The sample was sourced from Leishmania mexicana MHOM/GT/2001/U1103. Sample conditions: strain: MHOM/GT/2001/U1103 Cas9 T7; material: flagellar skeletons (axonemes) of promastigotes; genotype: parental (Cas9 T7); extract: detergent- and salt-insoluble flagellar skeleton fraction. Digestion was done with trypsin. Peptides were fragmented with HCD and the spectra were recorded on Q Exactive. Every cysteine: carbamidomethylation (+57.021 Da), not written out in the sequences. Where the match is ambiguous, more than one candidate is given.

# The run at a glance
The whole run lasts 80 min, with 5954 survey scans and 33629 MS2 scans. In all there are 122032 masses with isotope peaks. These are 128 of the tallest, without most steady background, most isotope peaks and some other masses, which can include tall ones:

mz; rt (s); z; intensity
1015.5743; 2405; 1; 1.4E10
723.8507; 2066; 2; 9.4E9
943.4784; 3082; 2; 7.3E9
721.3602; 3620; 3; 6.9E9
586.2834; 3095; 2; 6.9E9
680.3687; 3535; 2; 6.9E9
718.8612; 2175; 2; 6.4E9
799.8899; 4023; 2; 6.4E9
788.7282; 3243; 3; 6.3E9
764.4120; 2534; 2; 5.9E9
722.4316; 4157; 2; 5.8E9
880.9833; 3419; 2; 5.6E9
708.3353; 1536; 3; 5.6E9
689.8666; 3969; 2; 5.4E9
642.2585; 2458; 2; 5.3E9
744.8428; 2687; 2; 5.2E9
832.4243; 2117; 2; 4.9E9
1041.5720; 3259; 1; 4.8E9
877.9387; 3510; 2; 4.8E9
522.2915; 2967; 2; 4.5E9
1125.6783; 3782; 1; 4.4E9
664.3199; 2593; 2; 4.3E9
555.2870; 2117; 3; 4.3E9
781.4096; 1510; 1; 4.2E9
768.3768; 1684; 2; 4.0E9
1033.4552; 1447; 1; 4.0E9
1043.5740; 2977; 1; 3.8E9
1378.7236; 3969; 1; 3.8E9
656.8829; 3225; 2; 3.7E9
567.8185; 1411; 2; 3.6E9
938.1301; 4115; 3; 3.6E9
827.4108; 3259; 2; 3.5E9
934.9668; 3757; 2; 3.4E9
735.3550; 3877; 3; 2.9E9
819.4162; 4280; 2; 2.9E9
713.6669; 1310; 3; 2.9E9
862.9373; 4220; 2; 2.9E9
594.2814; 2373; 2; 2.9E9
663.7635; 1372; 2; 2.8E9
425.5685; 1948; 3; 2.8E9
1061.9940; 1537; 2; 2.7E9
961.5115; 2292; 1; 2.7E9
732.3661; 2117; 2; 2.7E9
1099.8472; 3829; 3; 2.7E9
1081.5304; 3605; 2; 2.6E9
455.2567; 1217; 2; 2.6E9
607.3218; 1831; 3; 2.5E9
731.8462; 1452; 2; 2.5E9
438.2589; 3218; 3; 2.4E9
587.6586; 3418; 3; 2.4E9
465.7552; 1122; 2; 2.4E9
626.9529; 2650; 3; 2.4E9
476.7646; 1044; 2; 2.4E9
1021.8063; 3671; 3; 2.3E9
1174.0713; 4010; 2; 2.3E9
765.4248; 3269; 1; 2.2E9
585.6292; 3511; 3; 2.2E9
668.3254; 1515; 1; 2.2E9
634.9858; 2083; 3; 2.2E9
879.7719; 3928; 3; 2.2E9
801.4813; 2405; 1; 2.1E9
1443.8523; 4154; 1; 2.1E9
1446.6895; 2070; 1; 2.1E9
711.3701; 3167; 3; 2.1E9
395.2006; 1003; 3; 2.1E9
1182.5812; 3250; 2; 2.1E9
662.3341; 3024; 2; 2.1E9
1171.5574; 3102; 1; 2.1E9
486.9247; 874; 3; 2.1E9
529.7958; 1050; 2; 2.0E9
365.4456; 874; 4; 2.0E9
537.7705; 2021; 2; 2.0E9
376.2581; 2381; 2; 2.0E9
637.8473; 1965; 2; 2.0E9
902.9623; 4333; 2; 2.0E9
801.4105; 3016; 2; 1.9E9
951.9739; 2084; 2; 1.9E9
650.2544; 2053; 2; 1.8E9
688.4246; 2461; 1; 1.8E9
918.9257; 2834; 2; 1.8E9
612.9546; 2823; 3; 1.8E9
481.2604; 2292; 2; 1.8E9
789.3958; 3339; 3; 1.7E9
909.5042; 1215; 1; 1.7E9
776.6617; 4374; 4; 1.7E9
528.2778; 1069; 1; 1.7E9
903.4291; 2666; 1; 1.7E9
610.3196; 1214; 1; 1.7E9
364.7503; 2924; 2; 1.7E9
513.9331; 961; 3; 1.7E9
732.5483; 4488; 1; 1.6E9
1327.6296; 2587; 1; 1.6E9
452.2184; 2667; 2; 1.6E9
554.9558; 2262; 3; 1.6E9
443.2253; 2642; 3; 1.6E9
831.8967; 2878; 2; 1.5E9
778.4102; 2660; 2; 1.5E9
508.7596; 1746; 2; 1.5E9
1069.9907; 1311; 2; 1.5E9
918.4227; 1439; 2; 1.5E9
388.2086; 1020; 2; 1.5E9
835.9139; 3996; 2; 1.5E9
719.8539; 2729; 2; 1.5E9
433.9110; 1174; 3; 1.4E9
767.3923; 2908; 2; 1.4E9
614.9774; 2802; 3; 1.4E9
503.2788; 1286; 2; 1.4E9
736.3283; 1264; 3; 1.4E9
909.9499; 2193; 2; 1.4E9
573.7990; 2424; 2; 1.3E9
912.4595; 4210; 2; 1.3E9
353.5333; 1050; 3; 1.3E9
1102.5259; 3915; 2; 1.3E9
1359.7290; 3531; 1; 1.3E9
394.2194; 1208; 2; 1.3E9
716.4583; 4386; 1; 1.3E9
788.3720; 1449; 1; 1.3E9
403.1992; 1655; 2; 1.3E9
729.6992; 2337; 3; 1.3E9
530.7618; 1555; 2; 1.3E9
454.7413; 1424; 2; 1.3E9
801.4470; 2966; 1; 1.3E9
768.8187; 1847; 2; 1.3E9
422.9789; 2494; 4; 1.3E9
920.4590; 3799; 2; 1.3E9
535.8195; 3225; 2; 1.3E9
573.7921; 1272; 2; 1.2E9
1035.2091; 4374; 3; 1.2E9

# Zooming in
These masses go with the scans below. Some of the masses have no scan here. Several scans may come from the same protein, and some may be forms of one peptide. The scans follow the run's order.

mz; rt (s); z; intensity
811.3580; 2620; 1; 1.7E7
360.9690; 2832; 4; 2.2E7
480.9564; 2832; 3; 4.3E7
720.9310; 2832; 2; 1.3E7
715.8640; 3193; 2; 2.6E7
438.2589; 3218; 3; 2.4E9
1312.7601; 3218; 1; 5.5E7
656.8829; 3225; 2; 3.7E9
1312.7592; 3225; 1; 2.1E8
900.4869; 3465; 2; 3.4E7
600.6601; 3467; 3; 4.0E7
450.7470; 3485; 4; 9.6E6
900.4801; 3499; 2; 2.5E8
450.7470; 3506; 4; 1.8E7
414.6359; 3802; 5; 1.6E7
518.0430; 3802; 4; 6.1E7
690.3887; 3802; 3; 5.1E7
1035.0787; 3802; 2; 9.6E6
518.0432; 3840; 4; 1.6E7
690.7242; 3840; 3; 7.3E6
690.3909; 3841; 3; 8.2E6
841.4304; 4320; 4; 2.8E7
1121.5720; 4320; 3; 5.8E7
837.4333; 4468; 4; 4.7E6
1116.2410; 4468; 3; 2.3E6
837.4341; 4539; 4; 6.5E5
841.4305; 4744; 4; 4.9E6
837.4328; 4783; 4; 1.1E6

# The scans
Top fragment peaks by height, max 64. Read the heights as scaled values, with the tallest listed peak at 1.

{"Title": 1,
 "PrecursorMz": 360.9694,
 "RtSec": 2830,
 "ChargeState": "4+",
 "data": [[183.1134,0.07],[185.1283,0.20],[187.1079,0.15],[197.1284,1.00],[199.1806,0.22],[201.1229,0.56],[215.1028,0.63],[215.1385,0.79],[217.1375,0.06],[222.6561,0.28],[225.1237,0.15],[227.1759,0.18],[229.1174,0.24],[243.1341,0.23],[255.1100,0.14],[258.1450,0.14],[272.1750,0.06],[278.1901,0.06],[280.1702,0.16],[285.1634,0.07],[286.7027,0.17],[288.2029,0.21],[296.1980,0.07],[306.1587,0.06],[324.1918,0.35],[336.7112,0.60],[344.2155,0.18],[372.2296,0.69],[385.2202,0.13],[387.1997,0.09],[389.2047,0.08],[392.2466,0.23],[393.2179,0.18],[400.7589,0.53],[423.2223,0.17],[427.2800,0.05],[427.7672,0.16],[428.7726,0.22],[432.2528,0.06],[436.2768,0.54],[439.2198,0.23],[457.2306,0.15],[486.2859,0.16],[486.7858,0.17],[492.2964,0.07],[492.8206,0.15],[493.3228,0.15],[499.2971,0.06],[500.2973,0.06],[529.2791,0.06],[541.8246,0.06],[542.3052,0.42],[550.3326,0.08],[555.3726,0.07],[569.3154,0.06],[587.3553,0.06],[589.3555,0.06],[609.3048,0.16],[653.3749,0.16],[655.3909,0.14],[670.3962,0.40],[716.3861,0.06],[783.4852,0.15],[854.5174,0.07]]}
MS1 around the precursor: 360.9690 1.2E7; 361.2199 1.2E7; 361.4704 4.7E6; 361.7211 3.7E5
Putative IDs:
1) EIVDLALDRIRK | 0.99
Source protein: Tubulin alpha chain (LMXM_13_0280, E9AP62)
Ions assigned: 286.70 -> y4++; 344.22 -> y5++; 400.76 -> y6++; 436.28 -> y7++; 492.82 -> y8++; 550.33 -> y9++; 243.13 -> b2+; 457.23 -> b4+; 432.25 -> b11+++; 555.37 -> y4-NH3+; 278.19 -> y4-NH3++; 670.40 -> y5-NH3+; 783.49 -> y6-NH3+; 392.25 -> y6-NH3++; 854.52 -> y7-NH3+; 427.77 -> y7-NH3++; 541.82 -> y9-NH3++; 225.12 -> b2-H2O+; 324.19 -> b3-H2O+; 439.22 -> b4-H2O+; 215.14 -> a2+; 385.22 -> internal-LDR; 493.32 -> y8++ iso1

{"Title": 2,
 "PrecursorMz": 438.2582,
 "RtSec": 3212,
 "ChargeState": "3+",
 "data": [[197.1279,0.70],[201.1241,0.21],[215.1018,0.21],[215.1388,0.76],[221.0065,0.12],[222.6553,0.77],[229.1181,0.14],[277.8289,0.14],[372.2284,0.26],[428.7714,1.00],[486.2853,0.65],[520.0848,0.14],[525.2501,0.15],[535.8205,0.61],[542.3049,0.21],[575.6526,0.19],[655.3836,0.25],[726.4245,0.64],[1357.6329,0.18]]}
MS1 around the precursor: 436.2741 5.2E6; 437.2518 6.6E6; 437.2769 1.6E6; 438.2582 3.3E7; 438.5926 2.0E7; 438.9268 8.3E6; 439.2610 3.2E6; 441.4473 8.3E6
Compared with scan 1, the neutral mass is about 128.10 Da lighter. Moved by the same mass, divided by the ion's charge: that scan's y4++ to 222.66 (y3++ here), y7++ to 372.23 (y6++ here), y8++ to 428.77 (y7++ here), y9++ to 486.29 (y8++ here).
Putative IDs:
1) EIVDLALDRIR | 0.99
Source protein: Tubulin alpha chain (LMXM_13_0280, E9AP62)
Ions assigned: 222.66 -> y3++; 372.23 -> y6++; 428.77 -> y7++; 486.29 -> y8++; 535.82 -> y9++; 542.30 -> y4-NH3+; 655.38 -> y5-NH3+; 726.42 -> y6-NH3+; 215.14 -> a2+; 201.12 -> internal-DL-CO; 215.10 -> internal-VD; 229.12 -> internal-DL

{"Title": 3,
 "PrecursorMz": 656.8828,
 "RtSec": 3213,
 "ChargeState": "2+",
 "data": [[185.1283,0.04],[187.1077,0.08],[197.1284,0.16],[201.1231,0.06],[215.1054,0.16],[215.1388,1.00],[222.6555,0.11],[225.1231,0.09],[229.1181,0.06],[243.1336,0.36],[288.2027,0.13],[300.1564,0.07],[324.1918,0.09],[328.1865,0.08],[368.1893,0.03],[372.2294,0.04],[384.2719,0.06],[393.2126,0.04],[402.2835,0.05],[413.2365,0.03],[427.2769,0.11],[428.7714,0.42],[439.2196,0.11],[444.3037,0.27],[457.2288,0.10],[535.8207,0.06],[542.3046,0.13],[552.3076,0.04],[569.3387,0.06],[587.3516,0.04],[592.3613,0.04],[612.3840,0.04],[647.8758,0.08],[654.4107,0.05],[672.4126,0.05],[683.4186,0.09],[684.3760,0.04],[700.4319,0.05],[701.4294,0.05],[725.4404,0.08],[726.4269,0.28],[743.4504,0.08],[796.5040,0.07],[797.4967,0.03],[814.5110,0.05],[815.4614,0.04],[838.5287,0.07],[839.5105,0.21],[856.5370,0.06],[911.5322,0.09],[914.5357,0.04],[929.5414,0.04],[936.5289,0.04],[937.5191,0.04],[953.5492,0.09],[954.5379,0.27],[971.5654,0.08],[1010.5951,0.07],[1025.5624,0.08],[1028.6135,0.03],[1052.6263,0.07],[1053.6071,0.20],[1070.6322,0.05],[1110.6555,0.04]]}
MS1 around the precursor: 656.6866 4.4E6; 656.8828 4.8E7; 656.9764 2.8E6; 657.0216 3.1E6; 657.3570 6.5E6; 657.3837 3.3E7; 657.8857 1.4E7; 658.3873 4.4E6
The same neutral mass as scan 2, in a different charge state and at about the same time. Shared peaks include scan 2's y6++, y7++ and y9++.
Putative IDs:
1) EIVDLALDRIR | 0.99
Source protein: Tubulin alpha chain (LMXM_13_0280, E9AP62)
Ions assigned: 288.20 -> y2+; 444.30 -> y3+; 672.41 -> y5+; 743.45 -> y6+; 372.23 -> y6++; 856.54 -> y7+; 428.77 -> y7++; 971.57 -> y8+; 1070.63 -> y9+; 535.82 -> y9++; 592.36 -> y10++; 243.13 -> b2+; 457.23 -> b4+; 1025.56 -> b9+; 427.28 -> y3-NH3+; 542.30 -> y4-NH3+; 654.41 -> y5-H2O+; 725.44 -> y6-H2O+; 726.43 -> y6-NH3+; 838.53 -> y7-H2O+; 839.51 -> y7-NH3+; 953.55 -> y8-H2O+; 954.54 -> y8-NH3+; 1052.63 -> y9-H2O+; 1053.61 -> y9-NH3+; 225.12 -> b2-H2O+; 324.19 -> b3-H2O+; 439.22 -> b4-H2O+; 552.31 -> b5-H2O+; 215.14 -> a2+; 647.88 -> parent-H2O++; 185.13 -> internal-LA; 201.12 -> internal-DL-CO; 229.12 -> internal-DL; 300.16 -> internal-DLA; 328.19 -> internal-IVD; 413.24 -> internal-DLAL

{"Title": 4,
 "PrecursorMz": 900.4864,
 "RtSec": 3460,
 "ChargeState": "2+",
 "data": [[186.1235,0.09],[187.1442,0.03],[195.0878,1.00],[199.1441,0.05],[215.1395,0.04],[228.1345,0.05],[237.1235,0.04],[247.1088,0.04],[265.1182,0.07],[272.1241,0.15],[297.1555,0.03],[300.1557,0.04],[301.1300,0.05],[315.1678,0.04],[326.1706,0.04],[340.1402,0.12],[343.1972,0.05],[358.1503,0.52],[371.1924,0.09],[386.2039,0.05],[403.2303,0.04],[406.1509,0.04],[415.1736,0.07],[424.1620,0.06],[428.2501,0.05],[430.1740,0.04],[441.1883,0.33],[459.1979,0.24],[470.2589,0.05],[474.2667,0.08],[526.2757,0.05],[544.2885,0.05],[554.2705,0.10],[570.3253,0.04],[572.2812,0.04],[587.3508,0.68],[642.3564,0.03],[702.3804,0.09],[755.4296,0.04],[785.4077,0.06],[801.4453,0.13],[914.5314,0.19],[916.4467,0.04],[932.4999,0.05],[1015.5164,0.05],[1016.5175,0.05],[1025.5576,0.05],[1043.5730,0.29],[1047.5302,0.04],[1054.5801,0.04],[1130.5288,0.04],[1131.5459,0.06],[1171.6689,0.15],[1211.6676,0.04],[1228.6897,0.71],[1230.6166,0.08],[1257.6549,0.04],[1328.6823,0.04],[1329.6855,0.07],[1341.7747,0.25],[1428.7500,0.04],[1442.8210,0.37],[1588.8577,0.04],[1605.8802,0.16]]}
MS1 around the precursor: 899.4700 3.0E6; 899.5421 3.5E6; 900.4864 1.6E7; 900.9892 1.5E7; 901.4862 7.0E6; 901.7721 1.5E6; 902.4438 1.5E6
Putative IDs:
1) GHYTIGKEIVDLALDR | 0.99
Source protein: Tubulin alpha chain (LMXM_13_0280, E9AP62)
Ions assigned: 403.23 -> y3+; 474.27 -> y4+; 587.35 -> y5+; 702.38 -> y6+; 801.45 -> y7+; 914.53 -> y8+; 1043.57 -> y9+; 1171.67 -> y10+; 1228.69 -> y11+; 1341.77 -> y12+; 1442.82 -> y13+; 1605.88 -> y14+; 195.09 -> b2+; 358.15 -> b3+; 459.20 -> b4+; 572.28 -> b5+; 386.20 -> y3-NH3+; 570.33 -> y5-NH3+; 1025.56 -> y9-H2O+; 1211.67 -> y11-NH3+; 1588.86 -> y14-NH3+; 340.14 -> b3-H2O+; 441.19 -> b4-H2O+; 554.27 -> b5-H2O+; 544.29 -> a5+; 186.12 -> internal-GK; 187.14 -> internal-TI-CO; 215.14 -> internal-TI; 237.12 -> internal-YT-CO; 247.11 -> internal-YT-H2O; 265.12 -> internal-YT; 297.16 -> internal-GKE-H2O; 300.16 -> internal-DLA; 301.13 -> internal-HY; 315.17 -> internal-GKE; 428.25 -> internal-IGKE

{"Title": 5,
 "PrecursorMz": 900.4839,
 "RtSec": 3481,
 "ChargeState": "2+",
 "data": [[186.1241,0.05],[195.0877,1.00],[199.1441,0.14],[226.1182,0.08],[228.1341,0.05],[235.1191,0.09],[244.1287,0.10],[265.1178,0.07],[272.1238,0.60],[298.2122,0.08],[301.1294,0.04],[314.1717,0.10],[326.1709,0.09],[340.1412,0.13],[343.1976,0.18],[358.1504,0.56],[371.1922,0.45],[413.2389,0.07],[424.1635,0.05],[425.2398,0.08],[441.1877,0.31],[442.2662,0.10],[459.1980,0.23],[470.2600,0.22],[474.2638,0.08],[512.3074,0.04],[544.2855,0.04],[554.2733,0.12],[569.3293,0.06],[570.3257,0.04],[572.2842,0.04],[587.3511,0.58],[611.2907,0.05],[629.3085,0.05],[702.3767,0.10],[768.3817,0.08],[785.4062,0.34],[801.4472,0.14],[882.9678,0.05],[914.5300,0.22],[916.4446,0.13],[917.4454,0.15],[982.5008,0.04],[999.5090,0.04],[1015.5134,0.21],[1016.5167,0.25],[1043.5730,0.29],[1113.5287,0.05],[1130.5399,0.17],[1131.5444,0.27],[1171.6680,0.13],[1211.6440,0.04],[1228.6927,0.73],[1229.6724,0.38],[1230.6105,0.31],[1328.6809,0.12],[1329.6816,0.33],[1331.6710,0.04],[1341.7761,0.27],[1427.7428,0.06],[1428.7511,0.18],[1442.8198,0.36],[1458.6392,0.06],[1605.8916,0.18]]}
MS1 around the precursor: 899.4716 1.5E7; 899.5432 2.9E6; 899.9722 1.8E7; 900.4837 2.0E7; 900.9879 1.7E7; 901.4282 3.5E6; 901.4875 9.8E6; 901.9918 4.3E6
Same precursor as scan 4 and at about the same time. Recurring here: that scan's y7+, y8+, y9+, y10+, y11+, y12+, y13+ and y14+.
Putative IDs:
1) GHYTIGKEIVDLALDR | 0.99
Source protein: Tubulin alpha chain (LMXM_13_0280, E9AP62)
Ions assigned: 474.26 -> y4+; 587.35 -> y5+; 702.38 -> y6+; 801.45 -> y7+; 914.53 -> y8+; 1043.57 -> y9+; 1171.67 -> y10+; 1228.69 -> y11+; 1341.78 -> y12+; 1442.82 -> y13+; 1605.89 -> y14+; 195.09 -> b2+; 358.15 -> b3+; 459.20 -> b4+; 572.28 -> b5+; 629.31 -> b6+; 570.33 -> y5-NH3+; 340.14 -> b3-H2O+; 441.19 -> b4-H2O+; 554.27 -> b5-H2O+; 611.29 -> b6-H2O+; 982.50 -> b9-NH3+; 544.29 -> a5+; 186.12 -> internal-GK; 265.12 -> internal-YT; 298.21 -> internal-LAL; 301.13 -> internal-HY; 413.24 -> internal-DLAL

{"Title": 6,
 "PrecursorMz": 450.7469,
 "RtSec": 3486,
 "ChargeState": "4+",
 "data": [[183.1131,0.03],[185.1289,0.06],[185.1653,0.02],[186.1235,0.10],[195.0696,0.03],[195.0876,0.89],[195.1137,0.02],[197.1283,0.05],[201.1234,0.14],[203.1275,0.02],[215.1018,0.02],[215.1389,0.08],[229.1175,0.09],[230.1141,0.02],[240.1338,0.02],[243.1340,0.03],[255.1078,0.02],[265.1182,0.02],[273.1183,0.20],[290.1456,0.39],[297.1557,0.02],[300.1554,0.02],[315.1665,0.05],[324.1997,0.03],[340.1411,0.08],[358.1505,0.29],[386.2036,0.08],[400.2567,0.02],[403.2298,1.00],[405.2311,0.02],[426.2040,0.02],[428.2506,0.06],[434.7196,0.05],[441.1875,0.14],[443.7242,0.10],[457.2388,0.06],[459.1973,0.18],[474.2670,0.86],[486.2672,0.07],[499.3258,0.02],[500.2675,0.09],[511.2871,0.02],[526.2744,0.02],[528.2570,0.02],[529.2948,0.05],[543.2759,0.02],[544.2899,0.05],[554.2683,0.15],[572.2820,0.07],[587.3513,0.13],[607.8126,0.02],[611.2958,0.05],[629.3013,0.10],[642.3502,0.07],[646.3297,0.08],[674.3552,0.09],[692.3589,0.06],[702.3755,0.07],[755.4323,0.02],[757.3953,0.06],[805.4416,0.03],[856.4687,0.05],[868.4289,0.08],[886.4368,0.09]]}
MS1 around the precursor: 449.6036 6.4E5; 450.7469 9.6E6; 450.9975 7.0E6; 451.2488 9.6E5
Same neutral mass as scan 4, in a different charge state and at about the same time. The peaks in common include scan 4's b2+, b3+, b4+, b5+, y3+, y4+, y5+ and y6+.
Putative IDs:
1) GHYTIGKEIVDLALDR | 0.99
Source protein: Tubulin alpha chain (LMXM_13_0280, E9AP62)
Ions assigned: 290.15 -> y2+; 403.23 -> y3+; 474.27 -> y4+; 587.35 -> y5+; 702.38 -> y6+; 195.09 -> b2+; 358.15 -> b3+; 459.20 -> b4+; 572.28 -> b5+; 629.30 -> b6+; 757.40 -> b7+; 886.44 -> b8+; 443.72 -> b8++; 500.27 -> b9++; 273.12 -> y2-NH3+; 386.20 -> y3-NH3+; 457.24 -> y4-NH3+; 340.14 -> b3-H2O+; 441.19 -> b4-H2O+; 554.27 -> b5-H2O+; 611.30 -> b6-H2O+; 868.43 -> b8-H2O+; 434.72 -> b8-H2O++; 544.29 -> a5+; 185.13 -> internal-LA; 186.12 -> internal-GK; 197.13 -> internal-TI-H2O; 201.12 -> internal-DL-CO; 215.10 -> internal-VD; 215.14 -> internal-TI; 229.12 -> internal-DL; 243.13 -> internal-EI; 265.12 -> internal-YT; 297.16 -> internal-GKE-H2O; 300.16 -> internal-DLA; 315.17 -> internal-GKE; 400.26 -> internal-TIGK; 428.25 -> internal-IGKE

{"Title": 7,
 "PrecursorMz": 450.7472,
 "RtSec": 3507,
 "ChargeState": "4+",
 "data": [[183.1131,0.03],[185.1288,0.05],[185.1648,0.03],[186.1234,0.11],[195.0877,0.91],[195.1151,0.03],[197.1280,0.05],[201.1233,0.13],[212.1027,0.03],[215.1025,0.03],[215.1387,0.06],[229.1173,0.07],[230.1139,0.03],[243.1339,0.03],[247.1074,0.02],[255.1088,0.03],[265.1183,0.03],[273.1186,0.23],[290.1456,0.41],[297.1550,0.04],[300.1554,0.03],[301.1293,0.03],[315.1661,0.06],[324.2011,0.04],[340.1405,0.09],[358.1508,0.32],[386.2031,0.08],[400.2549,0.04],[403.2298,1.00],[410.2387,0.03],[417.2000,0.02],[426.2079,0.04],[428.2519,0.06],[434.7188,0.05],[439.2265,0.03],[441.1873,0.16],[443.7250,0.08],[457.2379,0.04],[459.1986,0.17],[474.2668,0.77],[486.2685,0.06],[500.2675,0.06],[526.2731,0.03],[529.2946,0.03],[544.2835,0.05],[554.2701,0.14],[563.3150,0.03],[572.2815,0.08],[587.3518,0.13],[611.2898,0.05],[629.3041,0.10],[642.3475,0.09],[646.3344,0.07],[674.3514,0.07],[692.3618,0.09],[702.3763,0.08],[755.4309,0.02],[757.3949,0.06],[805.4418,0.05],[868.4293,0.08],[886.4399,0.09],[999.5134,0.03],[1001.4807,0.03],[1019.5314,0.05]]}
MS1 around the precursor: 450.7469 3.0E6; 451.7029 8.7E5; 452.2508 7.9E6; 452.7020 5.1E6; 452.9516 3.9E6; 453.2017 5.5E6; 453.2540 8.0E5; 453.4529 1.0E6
Same precursor as scan 6 and at about the same time. Shared peaks include that scan's b8+, b8++, b9++, y2+, y3+, y4+, y5+ and y6+.
Putative IDs:
1) GHYTIGKEIVDLALDR | 0.99
Source protein: Tubulin alpha chain (LMXM_13_0280, E9AP62)
Ions assigned: 290.15 -> y2+; 403.23 -> y3+; 474.27 -> y4+; 587.35 -> y5+; 702.38 -> y6+; 410.24 -> y11+++; 195.09 -> b2+; 358.15 -> b3+; 459.20 -> b4+; 572.28 -> b5+; 629.30 -> b6+; 757.39 -> b7+; 886.44 -> b8+; 443.73 -> b8++; 500.27 -> b9++; 273.12 -> y2-NH3+; 386.20 -> y3-NH3+; 457.24 -> y4-NH3+; 340.14 -> b3-H2O+; 441.19 -> b4-H2O+; 554.27 -> b5-H2O+; 611.29 -> b6-H2O+; 868.43 -> b8-H2O+; 434.72 -> b8-H2O++; 544.28 -> a5+; 185.13 -> internal-LA; 186.12 -> internal-GK; 197.13 -> internal-TI-H2O; 201.12 -> internal-DL-CO; 215.10 -> internal-VD; 215.14 -> internal-TI; 229.12 -> internal-DL; 243.13 -> internal-EI; 247.11 -> internal-YT-H2O; 265.12 -> internal-YT; 297.16 -> internal-GKE-H2O; 300.16 -> internal-DLA; 301.13 -> internal-HY; 315.17 -> internal-GKE; 400.25 -> internal-TIGK; 428.25 -> internal-IGKE

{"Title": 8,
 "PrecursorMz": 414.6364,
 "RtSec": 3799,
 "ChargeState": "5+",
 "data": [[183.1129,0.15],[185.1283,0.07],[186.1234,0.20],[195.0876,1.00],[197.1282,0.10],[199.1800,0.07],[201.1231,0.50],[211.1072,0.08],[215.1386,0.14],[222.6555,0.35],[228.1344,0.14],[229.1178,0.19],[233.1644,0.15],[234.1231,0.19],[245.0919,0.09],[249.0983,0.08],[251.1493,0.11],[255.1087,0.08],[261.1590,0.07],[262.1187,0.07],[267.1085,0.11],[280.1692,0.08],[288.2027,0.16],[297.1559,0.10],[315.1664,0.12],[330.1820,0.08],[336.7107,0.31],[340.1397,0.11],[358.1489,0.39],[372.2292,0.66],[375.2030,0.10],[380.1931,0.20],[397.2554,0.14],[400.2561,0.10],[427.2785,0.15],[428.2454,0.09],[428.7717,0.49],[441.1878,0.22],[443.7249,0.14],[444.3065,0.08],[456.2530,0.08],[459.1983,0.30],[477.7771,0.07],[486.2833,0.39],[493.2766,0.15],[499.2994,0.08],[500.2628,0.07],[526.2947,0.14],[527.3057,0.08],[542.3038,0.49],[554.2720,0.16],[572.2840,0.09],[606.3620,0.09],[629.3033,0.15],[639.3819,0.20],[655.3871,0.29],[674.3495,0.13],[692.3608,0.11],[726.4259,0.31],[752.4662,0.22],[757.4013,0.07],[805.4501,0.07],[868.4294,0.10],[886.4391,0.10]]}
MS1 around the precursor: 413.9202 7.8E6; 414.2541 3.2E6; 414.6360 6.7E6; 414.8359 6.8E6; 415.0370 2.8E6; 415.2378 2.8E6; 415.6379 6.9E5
Compared with scan 7, this peptide measures about 269.19 Da heavier. Recurring here: that scan's b3+, b4+, b5+, b6+, b7+, b8+, b8++ and b9++.
Putative IDs:
1) GHYTIGKEIVDLALDRIR | 0.99
Source protein: Tubulin alpha chain (LMXM_13_0280, E9AP62)
Ions assigned: 288.20 -> y2+; 444.31 -> y3+; 222.66 -> y3++; 280.17 -> y4++; 336.71 -> y5++; 372.23 -> y6++; 428.77 -> y7++; 486.28 -> y8++; 195.09 -> b2+; 358.15 -> b3+; 459.20 -> b4+; 572.28 -> b5+; 629.30 -> b6+; 757.40 -> b7+; 886.44 -> b8+; 443.72 -> b8++; 500.26 -> b9++; 427.28 -> y3-NH3+; 542.30 -> y4-NH3+; 655.39 -> y5-NH3+; 726.43 -> y6-NH3+; 527.31 -> y9-NH3++; 340.14 -> b3-H2O+; 441.19 -> b4-H2O+; 554.27 -> b5-H2O+; 868.43 -> b8-H2O+; 185.13 -> internal-LA; 186.12 -> internal-GK; 197.13 -> internal-TI-H2O; 201.12 -> internal-DL-CO; 215.14 -> internal-TI; 229.12 -> internal-DL; 297.16 -> internal-GKE-H2O; 315.17 -> internal-GKE; 400.26 -> internal-TIGK; 456.25 -> internal-ALDR
Likely also present: LNFLLLEHIK (3+, m/z 413.92): 228.13 -> b2+; 375.20 -> b3+; 397.26 -> y3+; 526.29 -> y4+; 639.38 -> y5+; 752.47 -> y6+

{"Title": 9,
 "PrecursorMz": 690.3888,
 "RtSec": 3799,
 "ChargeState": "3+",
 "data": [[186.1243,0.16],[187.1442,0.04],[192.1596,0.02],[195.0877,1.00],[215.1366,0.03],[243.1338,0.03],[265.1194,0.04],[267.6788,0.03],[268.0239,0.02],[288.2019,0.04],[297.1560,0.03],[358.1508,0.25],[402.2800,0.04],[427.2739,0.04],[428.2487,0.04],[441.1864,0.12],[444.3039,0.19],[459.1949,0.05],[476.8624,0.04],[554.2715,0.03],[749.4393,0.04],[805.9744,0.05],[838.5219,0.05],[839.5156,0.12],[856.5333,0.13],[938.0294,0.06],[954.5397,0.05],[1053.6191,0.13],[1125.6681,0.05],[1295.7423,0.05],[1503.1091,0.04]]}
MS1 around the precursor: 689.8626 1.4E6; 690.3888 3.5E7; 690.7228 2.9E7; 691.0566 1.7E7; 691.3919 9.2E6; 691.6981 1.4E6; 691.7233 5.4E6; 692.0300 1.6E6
The same neutral mass as scan 8, at another charge and at about the same time. Shared peaks include that scan's b2+, b3+, b4+, y2+ and y3+.
Putative IDs:
1) GHYTIGKEIVDLALDRIR | 0.90
Source protein: Tubulin alpha chain (LMXM_13_0280, E9AP62)
Ions assigned: 288.20 -> y2+; 444.30 -> y3+; 856.53 -> y7+; 749.44 -> y13++; 805.97 -> y14++; 938.03 -> y16++; 195.09 -> b2+; 358.15 -> b3+; 459.19 -> b4+; 427.27 -> y3-NH3+; 838.52 -> y7-H2O+; 839.52 -> y7-NH3+; 954.54 -> y8-NH3+; 1053.62 -> y9-NH3+; 1295.74 -> y11-NH3+; 441.19 -> b4-H2O+; 554.27 -> b5-H2O+; 186.12 -> internal-GK; 187.14 -> internal-TI-CO; 215.14 -> internal-TI; 243.13 -> internal-EI; 265.12 -> internal-YT; 428.25 -> internal-IGKE

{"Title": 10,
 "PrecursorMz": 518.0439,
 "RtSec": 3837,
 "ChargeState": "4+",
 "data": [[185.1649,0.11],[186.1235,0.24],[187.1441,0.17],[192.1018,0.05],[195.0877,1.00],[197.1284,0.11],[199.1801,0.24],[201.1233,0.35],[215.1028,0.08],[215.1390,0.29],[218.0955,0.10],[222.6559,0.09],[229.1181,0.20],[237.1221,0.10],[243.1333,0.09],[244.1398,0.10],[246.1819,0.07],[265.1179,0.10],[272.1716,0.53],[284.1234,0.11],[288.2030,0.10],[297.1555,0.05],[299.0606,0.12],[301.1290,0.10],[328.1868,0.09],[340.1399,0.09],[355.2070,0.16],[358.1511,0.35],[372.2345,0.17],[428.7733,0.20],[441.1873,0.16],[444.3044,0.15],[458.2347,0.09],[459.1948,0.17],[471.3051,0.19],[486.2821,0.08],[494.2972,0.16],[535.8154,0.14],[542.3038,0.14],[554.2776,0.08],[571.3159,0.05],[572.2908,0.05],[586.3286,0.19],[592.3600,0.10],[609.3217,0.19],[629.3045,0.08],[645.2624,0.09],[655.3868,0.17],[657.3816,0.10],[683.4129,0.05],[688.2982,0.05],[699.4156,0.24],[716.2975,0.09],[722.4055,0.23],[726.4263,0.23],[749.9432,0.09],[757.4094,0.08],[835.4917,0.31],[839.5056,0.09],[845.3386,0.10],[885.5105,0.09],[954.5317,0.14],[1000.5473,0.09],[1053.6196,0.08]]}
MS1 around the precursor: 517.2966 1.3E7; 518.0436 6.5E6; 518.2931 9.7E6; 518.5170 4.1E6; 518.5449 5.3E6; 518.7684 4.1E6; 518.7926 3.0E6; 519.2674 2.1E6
The same neutral mass as scan 8, at another charge. The peaks in common include that scan's b6+, b7+, y2+, y3+, y3++, y6++, y7++ and y8++.
Putative IDs:
1) GHYTIGKEIVDLALDRIR | 0.99
Source protein: Tubulin alpha chain (LMXM_13_0280, E9AP62)
Ions assigned: 288.20 -> y2+; 444.30 -> y3+; 222.66 -> y3++; 372.23 -> y6++; 428.77 -> y7++; 486.28 -> y8++; 535.82 -> y9++; 592.36 -> y10++; 195.09 -> b2+; 358.15 -> b3+; 459.19 -> b4+; 572.29 -> b5+; 629.30 -> b6+; 757.41 -> b7+; 542.30 -> y4-NH3+; 655.39 -> y5-NH3+; 726.43 -> y6-NH3+; 839.51 -> y7-NH3+; 954.53 -> y8-NH3+; 1053.62 -> y9-NH3+; 340.14 -> b3-H2O+; 441.19 -> b4-H2O+; 554.28 -> b5-H2O+; 186.12 -> internal-GK; 187.14 -> internal-TI-CO; 197.13 -> internal-TI-H2O; 201.12 -> internal-DL-CO; 215.10 -> internal-VD; 215.14 -> internal-TI; 229.12 -> internal-DL; 237.12 -> internal-YT-CO; 243.13 -> internal-EI; 265.12 -> internal-YT; 301.13 -> internal-HY; 328.19 -> internal-IVD

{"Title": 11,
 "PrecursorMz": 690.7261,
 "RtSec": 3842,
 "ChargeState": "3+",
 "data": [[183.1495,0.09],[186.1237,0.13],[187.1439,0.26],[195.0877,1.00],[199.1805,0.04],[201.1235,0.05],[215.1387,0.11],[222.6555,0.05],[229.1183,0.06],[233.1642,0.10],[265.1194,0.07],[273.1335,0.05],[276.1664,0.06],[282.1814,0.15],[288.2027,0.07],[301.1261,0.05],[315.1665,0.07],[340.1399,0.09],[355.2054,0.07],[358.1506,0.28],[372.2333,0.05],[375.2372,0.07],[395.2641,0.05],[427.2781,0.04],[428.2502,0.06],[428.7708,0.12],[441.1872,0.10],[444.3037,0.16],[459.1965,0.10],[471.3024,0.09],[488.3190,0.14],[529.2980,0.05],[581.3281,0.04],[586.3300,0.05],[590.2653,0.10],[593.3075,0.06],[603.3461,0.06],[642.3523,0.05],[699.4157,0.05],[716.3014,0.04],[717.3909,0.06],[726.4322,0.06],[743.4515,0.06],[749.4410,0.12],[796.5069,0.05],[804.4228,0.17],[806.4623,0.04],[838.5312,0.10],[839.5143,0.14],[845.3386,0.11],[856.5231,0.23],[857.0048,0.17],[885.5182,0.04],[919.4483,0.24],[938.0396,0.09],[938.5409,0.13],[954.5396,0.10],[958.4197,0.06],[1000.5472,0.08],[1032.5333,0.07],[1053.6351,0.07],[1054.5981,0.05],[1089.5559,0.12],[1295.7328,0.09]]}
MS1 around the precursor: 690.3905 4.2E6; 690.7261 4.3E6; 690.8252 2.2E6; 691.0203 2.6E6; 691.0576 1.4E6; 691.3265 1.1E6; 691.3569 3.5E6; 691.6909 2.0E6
Putative IDs:
1) GHYTIGKEIVDLALDRIR selected as M+1 | 0.90
Source protein: Tubulin alpha chain (LMXM_13_0280, E9AP62)
Ions assigned: 288.20 -> y2+; 444.30 -> y3+; 222.66 -> y3++; 743.45 -> y6+; 372.23 -> y6++; 428.77 -> y7++; 749.44 -> y13++; 938.04 -> y16++; 195.09 -> b2+; 358.15 -> b3+; 459.20 -> b4+; 427.28 -> y3-NH3+; 726.43 -> y6-NH3+; 838.53 -> y7-H2O+; 839.51 -> y7-NH3+; 954.54 -> y8-NH3+; 1295.73 -> y11-NH3+; 340.14 -> b3-H2O+; 441.19 -> b4-H2O+; 804.42 -> b15-H2O++; 186.12 -> internal-GK; 187.14 -> internal-TI-CO; 201.12 -> internal-DL-CO; 215.14 -> internal-TI; 229.12 -> internal-DL; 265.12 -> internal-YT; 315.17 -> internal-GKE; 428.25 -> internal-IGKE; 938.54 -> y16++ iso1

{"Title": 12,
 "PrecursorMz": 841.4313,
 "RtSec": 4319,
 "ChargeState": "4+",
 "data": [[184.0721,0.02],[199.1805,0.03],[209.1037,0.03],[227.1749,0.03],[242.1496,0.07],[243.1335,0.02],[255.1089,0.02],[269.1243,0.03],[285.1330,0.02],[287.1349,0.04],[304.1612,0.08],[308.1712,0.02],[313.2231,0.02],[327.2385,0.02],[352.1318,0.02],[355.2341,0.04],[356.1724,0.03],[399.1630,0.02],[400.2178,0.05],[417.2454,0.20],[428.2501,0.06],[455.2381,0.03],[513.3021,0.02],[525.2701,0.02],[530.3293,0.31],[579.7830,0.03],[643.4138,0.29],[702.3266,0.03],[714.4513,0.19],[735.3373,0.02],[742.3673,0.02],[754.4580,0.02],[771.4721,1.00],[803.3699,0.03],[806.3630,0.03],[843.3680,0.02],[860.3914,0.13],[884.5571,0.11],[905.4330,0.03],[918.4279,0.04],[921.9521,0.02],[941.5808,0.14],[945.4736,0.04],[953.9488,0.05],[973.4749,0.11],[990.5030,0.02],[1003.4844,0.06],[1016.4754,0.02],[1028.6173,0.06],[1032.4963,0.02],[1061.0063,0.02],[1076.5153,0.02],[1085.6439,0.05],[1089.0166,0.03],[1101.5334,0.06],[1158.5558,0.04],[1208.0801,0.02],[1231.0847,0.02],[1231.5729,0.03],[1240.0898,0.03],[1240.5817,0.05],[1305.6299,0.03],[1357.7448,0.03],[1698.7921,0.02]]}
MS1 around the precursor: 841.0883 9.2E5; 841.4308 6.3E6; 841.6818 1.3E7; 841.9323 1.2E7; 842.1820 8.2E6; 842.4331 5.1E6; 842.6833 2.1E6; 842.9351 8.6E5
Putative IDs:
1) KLADNCTGLQGFM(ox)VFHAVGGGTGSGLGALLLER | 0.99
Source protein: Tubulin alpha chain (LMXM_13_0280, E9AP62)
Ions assigned: 304.16 -> y2+; 417.25 -> y3+; 530.33 -> y4+; 643.41 -> y5+; 714.45 -> y6+; 771.47 -> y7+; 884.56 -> y8+; 941.58 -> y9+; 1028.62 -> y10+; 1357.74 -> y15+; 313.22 -> b3+; 428.25 -> b4+; 702.33 -> b6+; 803.37 -> b7+; 860.39 -> b8+; 973.47 -> b9+; 1101.53 -> b10+; 1158.56 -> b11+; 579.78 -> b11++; 1305.63 -> b12+; 1698.79 -> b15+; 918.43 -> b16++; 953.95 -> b17++; 1003.48 -> b18++; 1089.02 -> b21++; 1240.09 -> b25++; 287.13 -> y2-NH3+; 400.22 -> y3-NH3+; 513.30 -> y4-NH3+; 525.27 -> b5-NH3+; 843.37 -> b8-NH3+; 1231.08 -> b25-H2O++; 1231.57 -> b25-NH3++; 199.18 -> internal-LL-CO; 209.10 -> internal-HA; 227.17 -> internal-LL; 242.15 -> internal-LQ; 243.13 -> internal-LE; 285.13 -> internal-FH; 308.17 -> internal-HAV; 352.13 -> internal-GFM(ox); 355.23 -> internal-LGAL; 356.17 -> internal-FHA; 455.24 -> internal-VFHA; 1240.58 -> b25++ iso1

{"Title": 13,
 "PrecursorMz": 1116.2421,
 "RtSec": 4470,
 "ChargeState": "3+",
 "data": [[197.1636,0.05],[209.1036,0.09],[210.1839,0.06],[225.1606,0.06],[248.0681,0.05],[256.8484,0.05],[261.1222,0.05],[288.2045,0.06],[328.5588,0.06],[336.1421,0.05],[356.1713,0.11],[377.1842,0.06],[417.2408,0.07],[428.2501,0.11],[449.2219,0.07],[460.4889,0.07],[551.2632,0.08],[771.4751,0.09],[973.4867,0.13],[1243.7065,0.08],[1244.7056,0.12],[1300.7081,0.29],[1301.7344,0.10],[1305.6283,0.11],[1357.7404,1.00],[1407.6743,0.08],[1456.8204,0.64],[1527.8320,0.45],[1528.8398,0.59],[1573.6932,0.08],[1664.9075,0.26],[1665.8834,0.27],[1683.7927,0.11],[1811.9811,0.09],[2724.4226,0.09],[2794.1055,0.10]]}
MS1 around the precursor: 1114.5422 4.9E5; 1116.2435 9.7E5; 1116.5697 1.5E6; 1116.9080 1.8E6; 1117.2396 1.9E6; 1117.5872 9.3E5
Against scan 12, the neutral mass is about 15.99 Da lighter. Recurring here: that scan's b4+, b9+, b12+, y3+, y7+ and y15+.
Putative IDs:
1) KLADNCTGLQGFMVFHAVGGGTGSGLGALLLER | 0.90
Source protein: Tubulin alpha chain (LMXM_13_0280, E9AP62)
Ions assigned: 417.24 -> y3+; 771.48 -> y7+; 1243.71 -> y13+; 1300.71 -> y14+; 1357.74 -> y15+; 1456.82 -> y16+; 1527.83 -> y17+; 1664.91 -> y18+; 1811.98 -> y19+; 428.25 -> b4+; 973.49 -> b9+; 551.26 -> b10++; 1305.63 -> b12+; 225.16 -> b2-NH3+; 209.10 -> internal-HA; 356.17 -> internal-FHA; 1244.71 -> y13+ iso1; 1528.84 -> y17+ iso1

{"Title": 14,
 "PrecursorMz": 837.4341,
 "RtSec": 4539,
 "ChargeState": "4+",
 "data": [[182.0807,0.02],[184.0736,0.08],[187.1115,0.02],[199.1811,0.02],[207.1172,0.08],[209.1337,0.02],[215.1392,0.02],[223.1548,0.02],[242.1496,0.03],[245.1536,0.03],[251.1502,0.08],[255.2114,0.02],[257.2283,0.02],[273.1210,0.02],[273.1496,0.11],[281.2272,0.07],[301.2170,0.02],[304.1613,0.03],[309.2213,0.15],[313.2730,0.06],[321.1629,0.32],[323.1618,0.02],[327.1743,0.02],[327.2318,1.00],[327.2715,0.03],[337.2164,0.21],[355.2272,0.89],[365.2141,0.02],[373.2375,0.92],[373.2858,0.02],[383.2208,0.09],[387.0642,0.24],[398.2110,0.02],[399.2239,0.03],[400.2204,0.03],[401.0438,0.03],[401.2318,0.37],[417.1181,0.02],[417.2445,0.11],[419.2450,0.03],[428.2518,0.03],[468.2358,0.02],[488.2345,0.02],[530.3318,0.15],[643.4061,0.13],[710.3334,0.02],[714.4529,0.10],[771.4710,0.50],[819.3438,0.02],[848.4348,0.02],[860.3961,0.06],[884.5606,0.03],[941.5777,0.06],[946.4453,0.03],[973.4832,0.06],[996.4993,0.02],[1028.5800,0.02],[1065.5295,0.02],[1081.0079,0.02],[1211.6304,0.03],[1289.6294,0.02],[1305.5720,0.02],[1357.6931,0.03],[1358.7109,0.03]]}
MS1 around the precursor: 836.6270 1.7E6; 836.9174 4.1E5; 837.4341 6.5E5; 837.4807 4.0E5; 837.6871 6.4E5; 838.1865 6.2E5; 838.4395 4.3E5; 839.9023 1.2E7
Same neutral mass as scan 13, in a different charge state. Recurring here: that scan's b4+, b9+, y3+ and y7+.
Putative IDs:
1) KLADNCTGLQGFMVFHAVGGGTGSGLGALLLER | 0.90
Source protein: Tubulin alpha chain (LMXM_13_0280, E9AP62)
Ions assigned: 304.16 -> y2+; 417.24 -> y3+; 530.33 -> y4+; 643.41 -> y5+; 714.45 -> y6+; 771.47 -> y7+; 884.56 -> y8+; 941.58 -> y9+; 428.25 -> b4+; 860.40 -> b8+; 973.48 -> b9+; 1081.01 -> b21++; 400.22 -> y3-NH3+; 710.33 -> b13-NH3++

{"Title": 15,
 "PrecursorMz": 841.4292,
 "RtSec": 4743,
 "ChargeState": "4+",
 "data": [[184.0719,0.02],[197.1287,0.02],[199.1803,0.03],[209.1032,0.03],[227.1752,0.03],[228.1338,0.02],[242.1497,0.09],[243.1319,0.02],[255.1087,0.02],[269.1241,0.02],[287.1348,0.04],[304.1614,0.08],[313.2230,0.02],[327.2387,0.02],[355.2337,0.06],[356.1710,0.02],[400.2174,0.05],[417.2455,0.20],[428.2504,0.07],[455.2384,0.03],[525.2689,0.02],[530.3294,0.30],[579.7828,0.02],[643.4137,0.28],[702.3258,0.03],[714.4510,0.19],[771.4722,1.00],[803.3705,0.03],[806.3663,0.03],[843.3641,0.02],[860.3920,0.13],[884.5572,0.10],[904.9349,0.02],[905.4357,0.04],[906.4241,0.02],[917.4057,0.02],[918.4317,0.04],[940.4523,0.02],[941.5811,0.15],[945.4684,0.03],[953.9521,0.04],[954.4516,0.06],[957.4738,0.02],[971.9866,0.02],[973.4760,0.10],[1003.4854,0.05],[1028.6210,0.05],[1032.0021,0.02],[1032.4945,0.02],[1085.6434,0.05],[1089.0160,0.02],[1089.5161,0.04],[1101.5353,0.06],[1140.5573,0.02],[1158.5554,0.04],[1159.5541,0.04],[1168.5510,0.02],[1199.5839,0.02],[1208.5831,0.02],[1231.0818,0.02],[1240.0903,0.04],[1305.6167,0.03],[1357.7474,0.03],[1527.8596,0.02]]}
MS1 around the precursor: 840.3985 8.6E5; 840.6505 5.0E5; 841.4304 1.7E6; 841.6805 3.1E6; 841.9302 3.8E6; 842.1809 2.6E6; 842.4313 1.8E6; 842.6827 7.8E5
Same precursor as scan 12, but 7 min later. The peaks in common include scan 12's y3+, y4+, y5+, y6+, y7+, y8+, y9+ and y15+.
Putative IDs:
1) KLADNCTGLQGFM(ox)VFHAVGGGTGSGLGALLLER | 0.99
Source protein: Tubulin alpha chain (LMXM_13_0280, E9AP62)
Ions assigned: 304.16 -> y2+; 417.25 -> y3+; 530.33 -> y4+; 643.41 -> y5+; 714.45 -> y6+; 771.47 -> y7+; 884.56 -> y8+; 941.58 -> y9+; 1357.75 -> y15+; 1527.86 -> y17+; 313.22 -> b3+; 428.25 -> b4+; 702.33 -> b6+; 803.37 -> b7+; 860.39 -> b8+; 973.48 -> b9+; 1101.54 -> b10+; 1158.56 -> b11+; 579.78 -> b11++; 1305.62 -> b12+; 918.43 -> b16++; 953.95 -> b17++; 1003.49 -> b18++; 1032.00 -> b19++; 1089.02 -> b21++; 287.13 -> y2-NH3+; 400.22 -> y3-NH3+; 525.27 -> b5-NH3+; 843.36 -> b8-NH3+; 1140.56 -> b11-H2O+; 1231.08 -> b25-H2O++; 199.18 -> internal-LL-CO; 209.10 -> internal-HA; 227.18 -> internal-LL; 228.13 -> internal-AVG; 242.15 -> internal-LQ; 243.13 -> internal-LE; 355.23 -> internal-LGAL; 356.17 -> internal-FHA; 455.24 -> internal-VFHA; 954.45 -> b17++ iso1; 1032.49 -> b19++ iso1; 1089.52 -> b21++ iso1; 1159.55 -> b11+ iso1

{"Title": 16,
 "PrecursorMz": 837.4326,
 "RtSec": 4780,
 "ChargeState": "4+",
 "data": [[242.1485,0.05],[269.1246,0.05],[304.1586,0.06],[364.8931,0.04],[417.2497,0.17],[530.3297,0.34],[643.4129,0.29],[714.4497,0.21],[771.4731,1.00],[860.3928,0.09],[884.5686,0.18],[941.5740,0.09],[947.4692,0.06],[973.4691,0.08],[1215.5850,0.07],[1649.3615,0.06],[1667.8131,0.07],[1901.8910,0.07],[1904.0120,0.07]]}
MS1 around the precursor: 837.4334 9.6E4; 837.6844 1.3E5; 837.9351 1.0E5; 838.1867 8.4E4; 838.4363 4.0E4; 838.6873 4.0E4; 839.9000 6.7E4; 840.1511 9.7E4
The same neutral mass as scan 13, in a different charge state, but 5 min later. Recurring here: scan 13's b9+, y3+ and y7+.
Putative IDs:
1) KLADNCTGLQGFMVFHAVGGGTGSGLGALLLER | 0.90
Source protein: Tubulin alpha chain (LMXM_13_0280, E9AP62)
Ions assigned: 304.16 -> y2+; 417.25 -> y3+; 530.33 -> y4+; 643.41 -> y5+; 714.45 -> y6+; 771.47 -> y7+; 884.57 -> y8+; 941.57 -> y9+; 860.39 -> b8+; 973.47 -> b9+; 242.15 -> internal-LQ

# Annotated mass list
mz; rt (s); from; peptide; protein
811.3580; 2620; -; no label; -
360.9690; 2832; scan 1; EIVDLALDRIRK; Tubulin alpha chain (E9AP62)
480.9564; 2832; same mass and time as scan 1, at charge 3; EIVDLALDRIRK; Tubulin alpha chain (E9AP62)
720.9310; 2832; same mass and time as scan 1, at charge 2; EIVDLALDRIRK; Tubulin alpha chain (E9AP62)
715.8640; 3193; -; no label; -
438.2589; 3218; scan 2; EIVDLALDRIR; Tubulin alpha chain (E9AP62)
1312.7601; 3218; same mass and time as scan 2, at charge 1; EIVDLALDRIR; Tubulin alpha chain (E9AP62)
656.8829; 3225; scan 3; EIVDLALDRIR; Tubulin alpha chain (E9AP62)
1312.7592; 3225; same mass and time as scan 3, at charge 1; EIVDLALDRIR; Tubulin alpha chain (E9AP62)
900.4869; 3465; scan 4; GHYTIGKEIVDLALDR; Tubulin alpha chain (E9AP62)
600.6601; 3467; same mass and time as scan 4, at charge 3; GHYTIGKEIVDLALDR; Tubulin alpha chain (E9AP62)
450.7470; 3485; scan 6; GHYTIGKEIVDLALDR; Tubulin alpha chain (E9AP62)
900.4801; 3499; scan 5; GHYTIGKEIVDLALDR; Tubulin alpha chain (E9AP62)
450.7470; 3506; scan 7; GHYTIGKEIVDLALDR; Tubulin alpha chain (E9AP62)
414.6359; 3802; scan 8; GHYTIGKEIVDLALDRIR; Tubulin alpha chain (E9AP62)
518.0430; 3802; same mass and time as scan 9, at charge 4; GHYTIGKEIVDLALDRIR; Tubulin alpha chain (E9AP62)
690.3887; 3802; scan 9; GHYTIGKEIVDLALDRIR; Tubulin alpha chain (E9AP62)
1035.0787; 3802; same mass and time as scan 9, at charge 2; GHYTIGKEIVDLALDRIR; Tubulin alpha chain (E9AP62)
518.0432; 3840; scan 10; GHYTIGKEIVDLALDRIR; Tubulin alpha chain (E9AP62)
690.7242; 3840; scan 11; GHYTIGKEIVDLALDRIR selected as M+1; Tubulin alpha chain (E9AP62)
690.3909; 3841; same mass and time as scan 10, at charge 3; GHYTIGKEIVDLALDRIR; Tubulin alpha chain (E9AP62)
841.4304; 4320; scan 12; KLADNCTGLQGFM(ox)VFHAVGGGTGSGLGALLLER; Tubulin alpha chain (E9AP62)
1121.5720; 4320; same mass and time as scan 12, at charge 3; KLADNCTGLQGFM(ox)VFHAVGGGTGSGLGALLLER; Tubulin alpha chain (E9AP62)
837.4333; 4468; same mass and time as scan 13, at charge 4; KLADNCTGLQGFMVFHAVGGGTGSGLGALLLER; Tubulin alpha chain (E9AP62)
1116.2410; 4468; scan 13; KLADNCTGLQGFMVFHAVGGGTGSGLGALLLER; Tubulin alpha chain (E9AP62)
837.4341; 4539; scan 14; KLADNCTGLQGFMVFHAVGGGTGSGLGALLLER; Tubulin alpha chain (E9AP62)
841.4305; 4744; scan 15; KLADNCTGLQGFM(ox)VFHAVGGGTGSGLGALLLER; Tubulin alpha chain (E9AP62)
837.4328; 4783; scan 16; KLADNCTGLQGFMVFHAVGGGTGSGLGALLLER; Tubulin alpha chain (E9AP62)

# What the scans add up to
- Scans 1, 2, 3, 4, 5, 6, 7, 8, 9, 10, 11, 12, 13, 14, 15 and 16: 5 peptides of Tubulin alpha chain (LMXM_13_0280, E9AP62). These scans cover residues 203-253 of its 548 residues.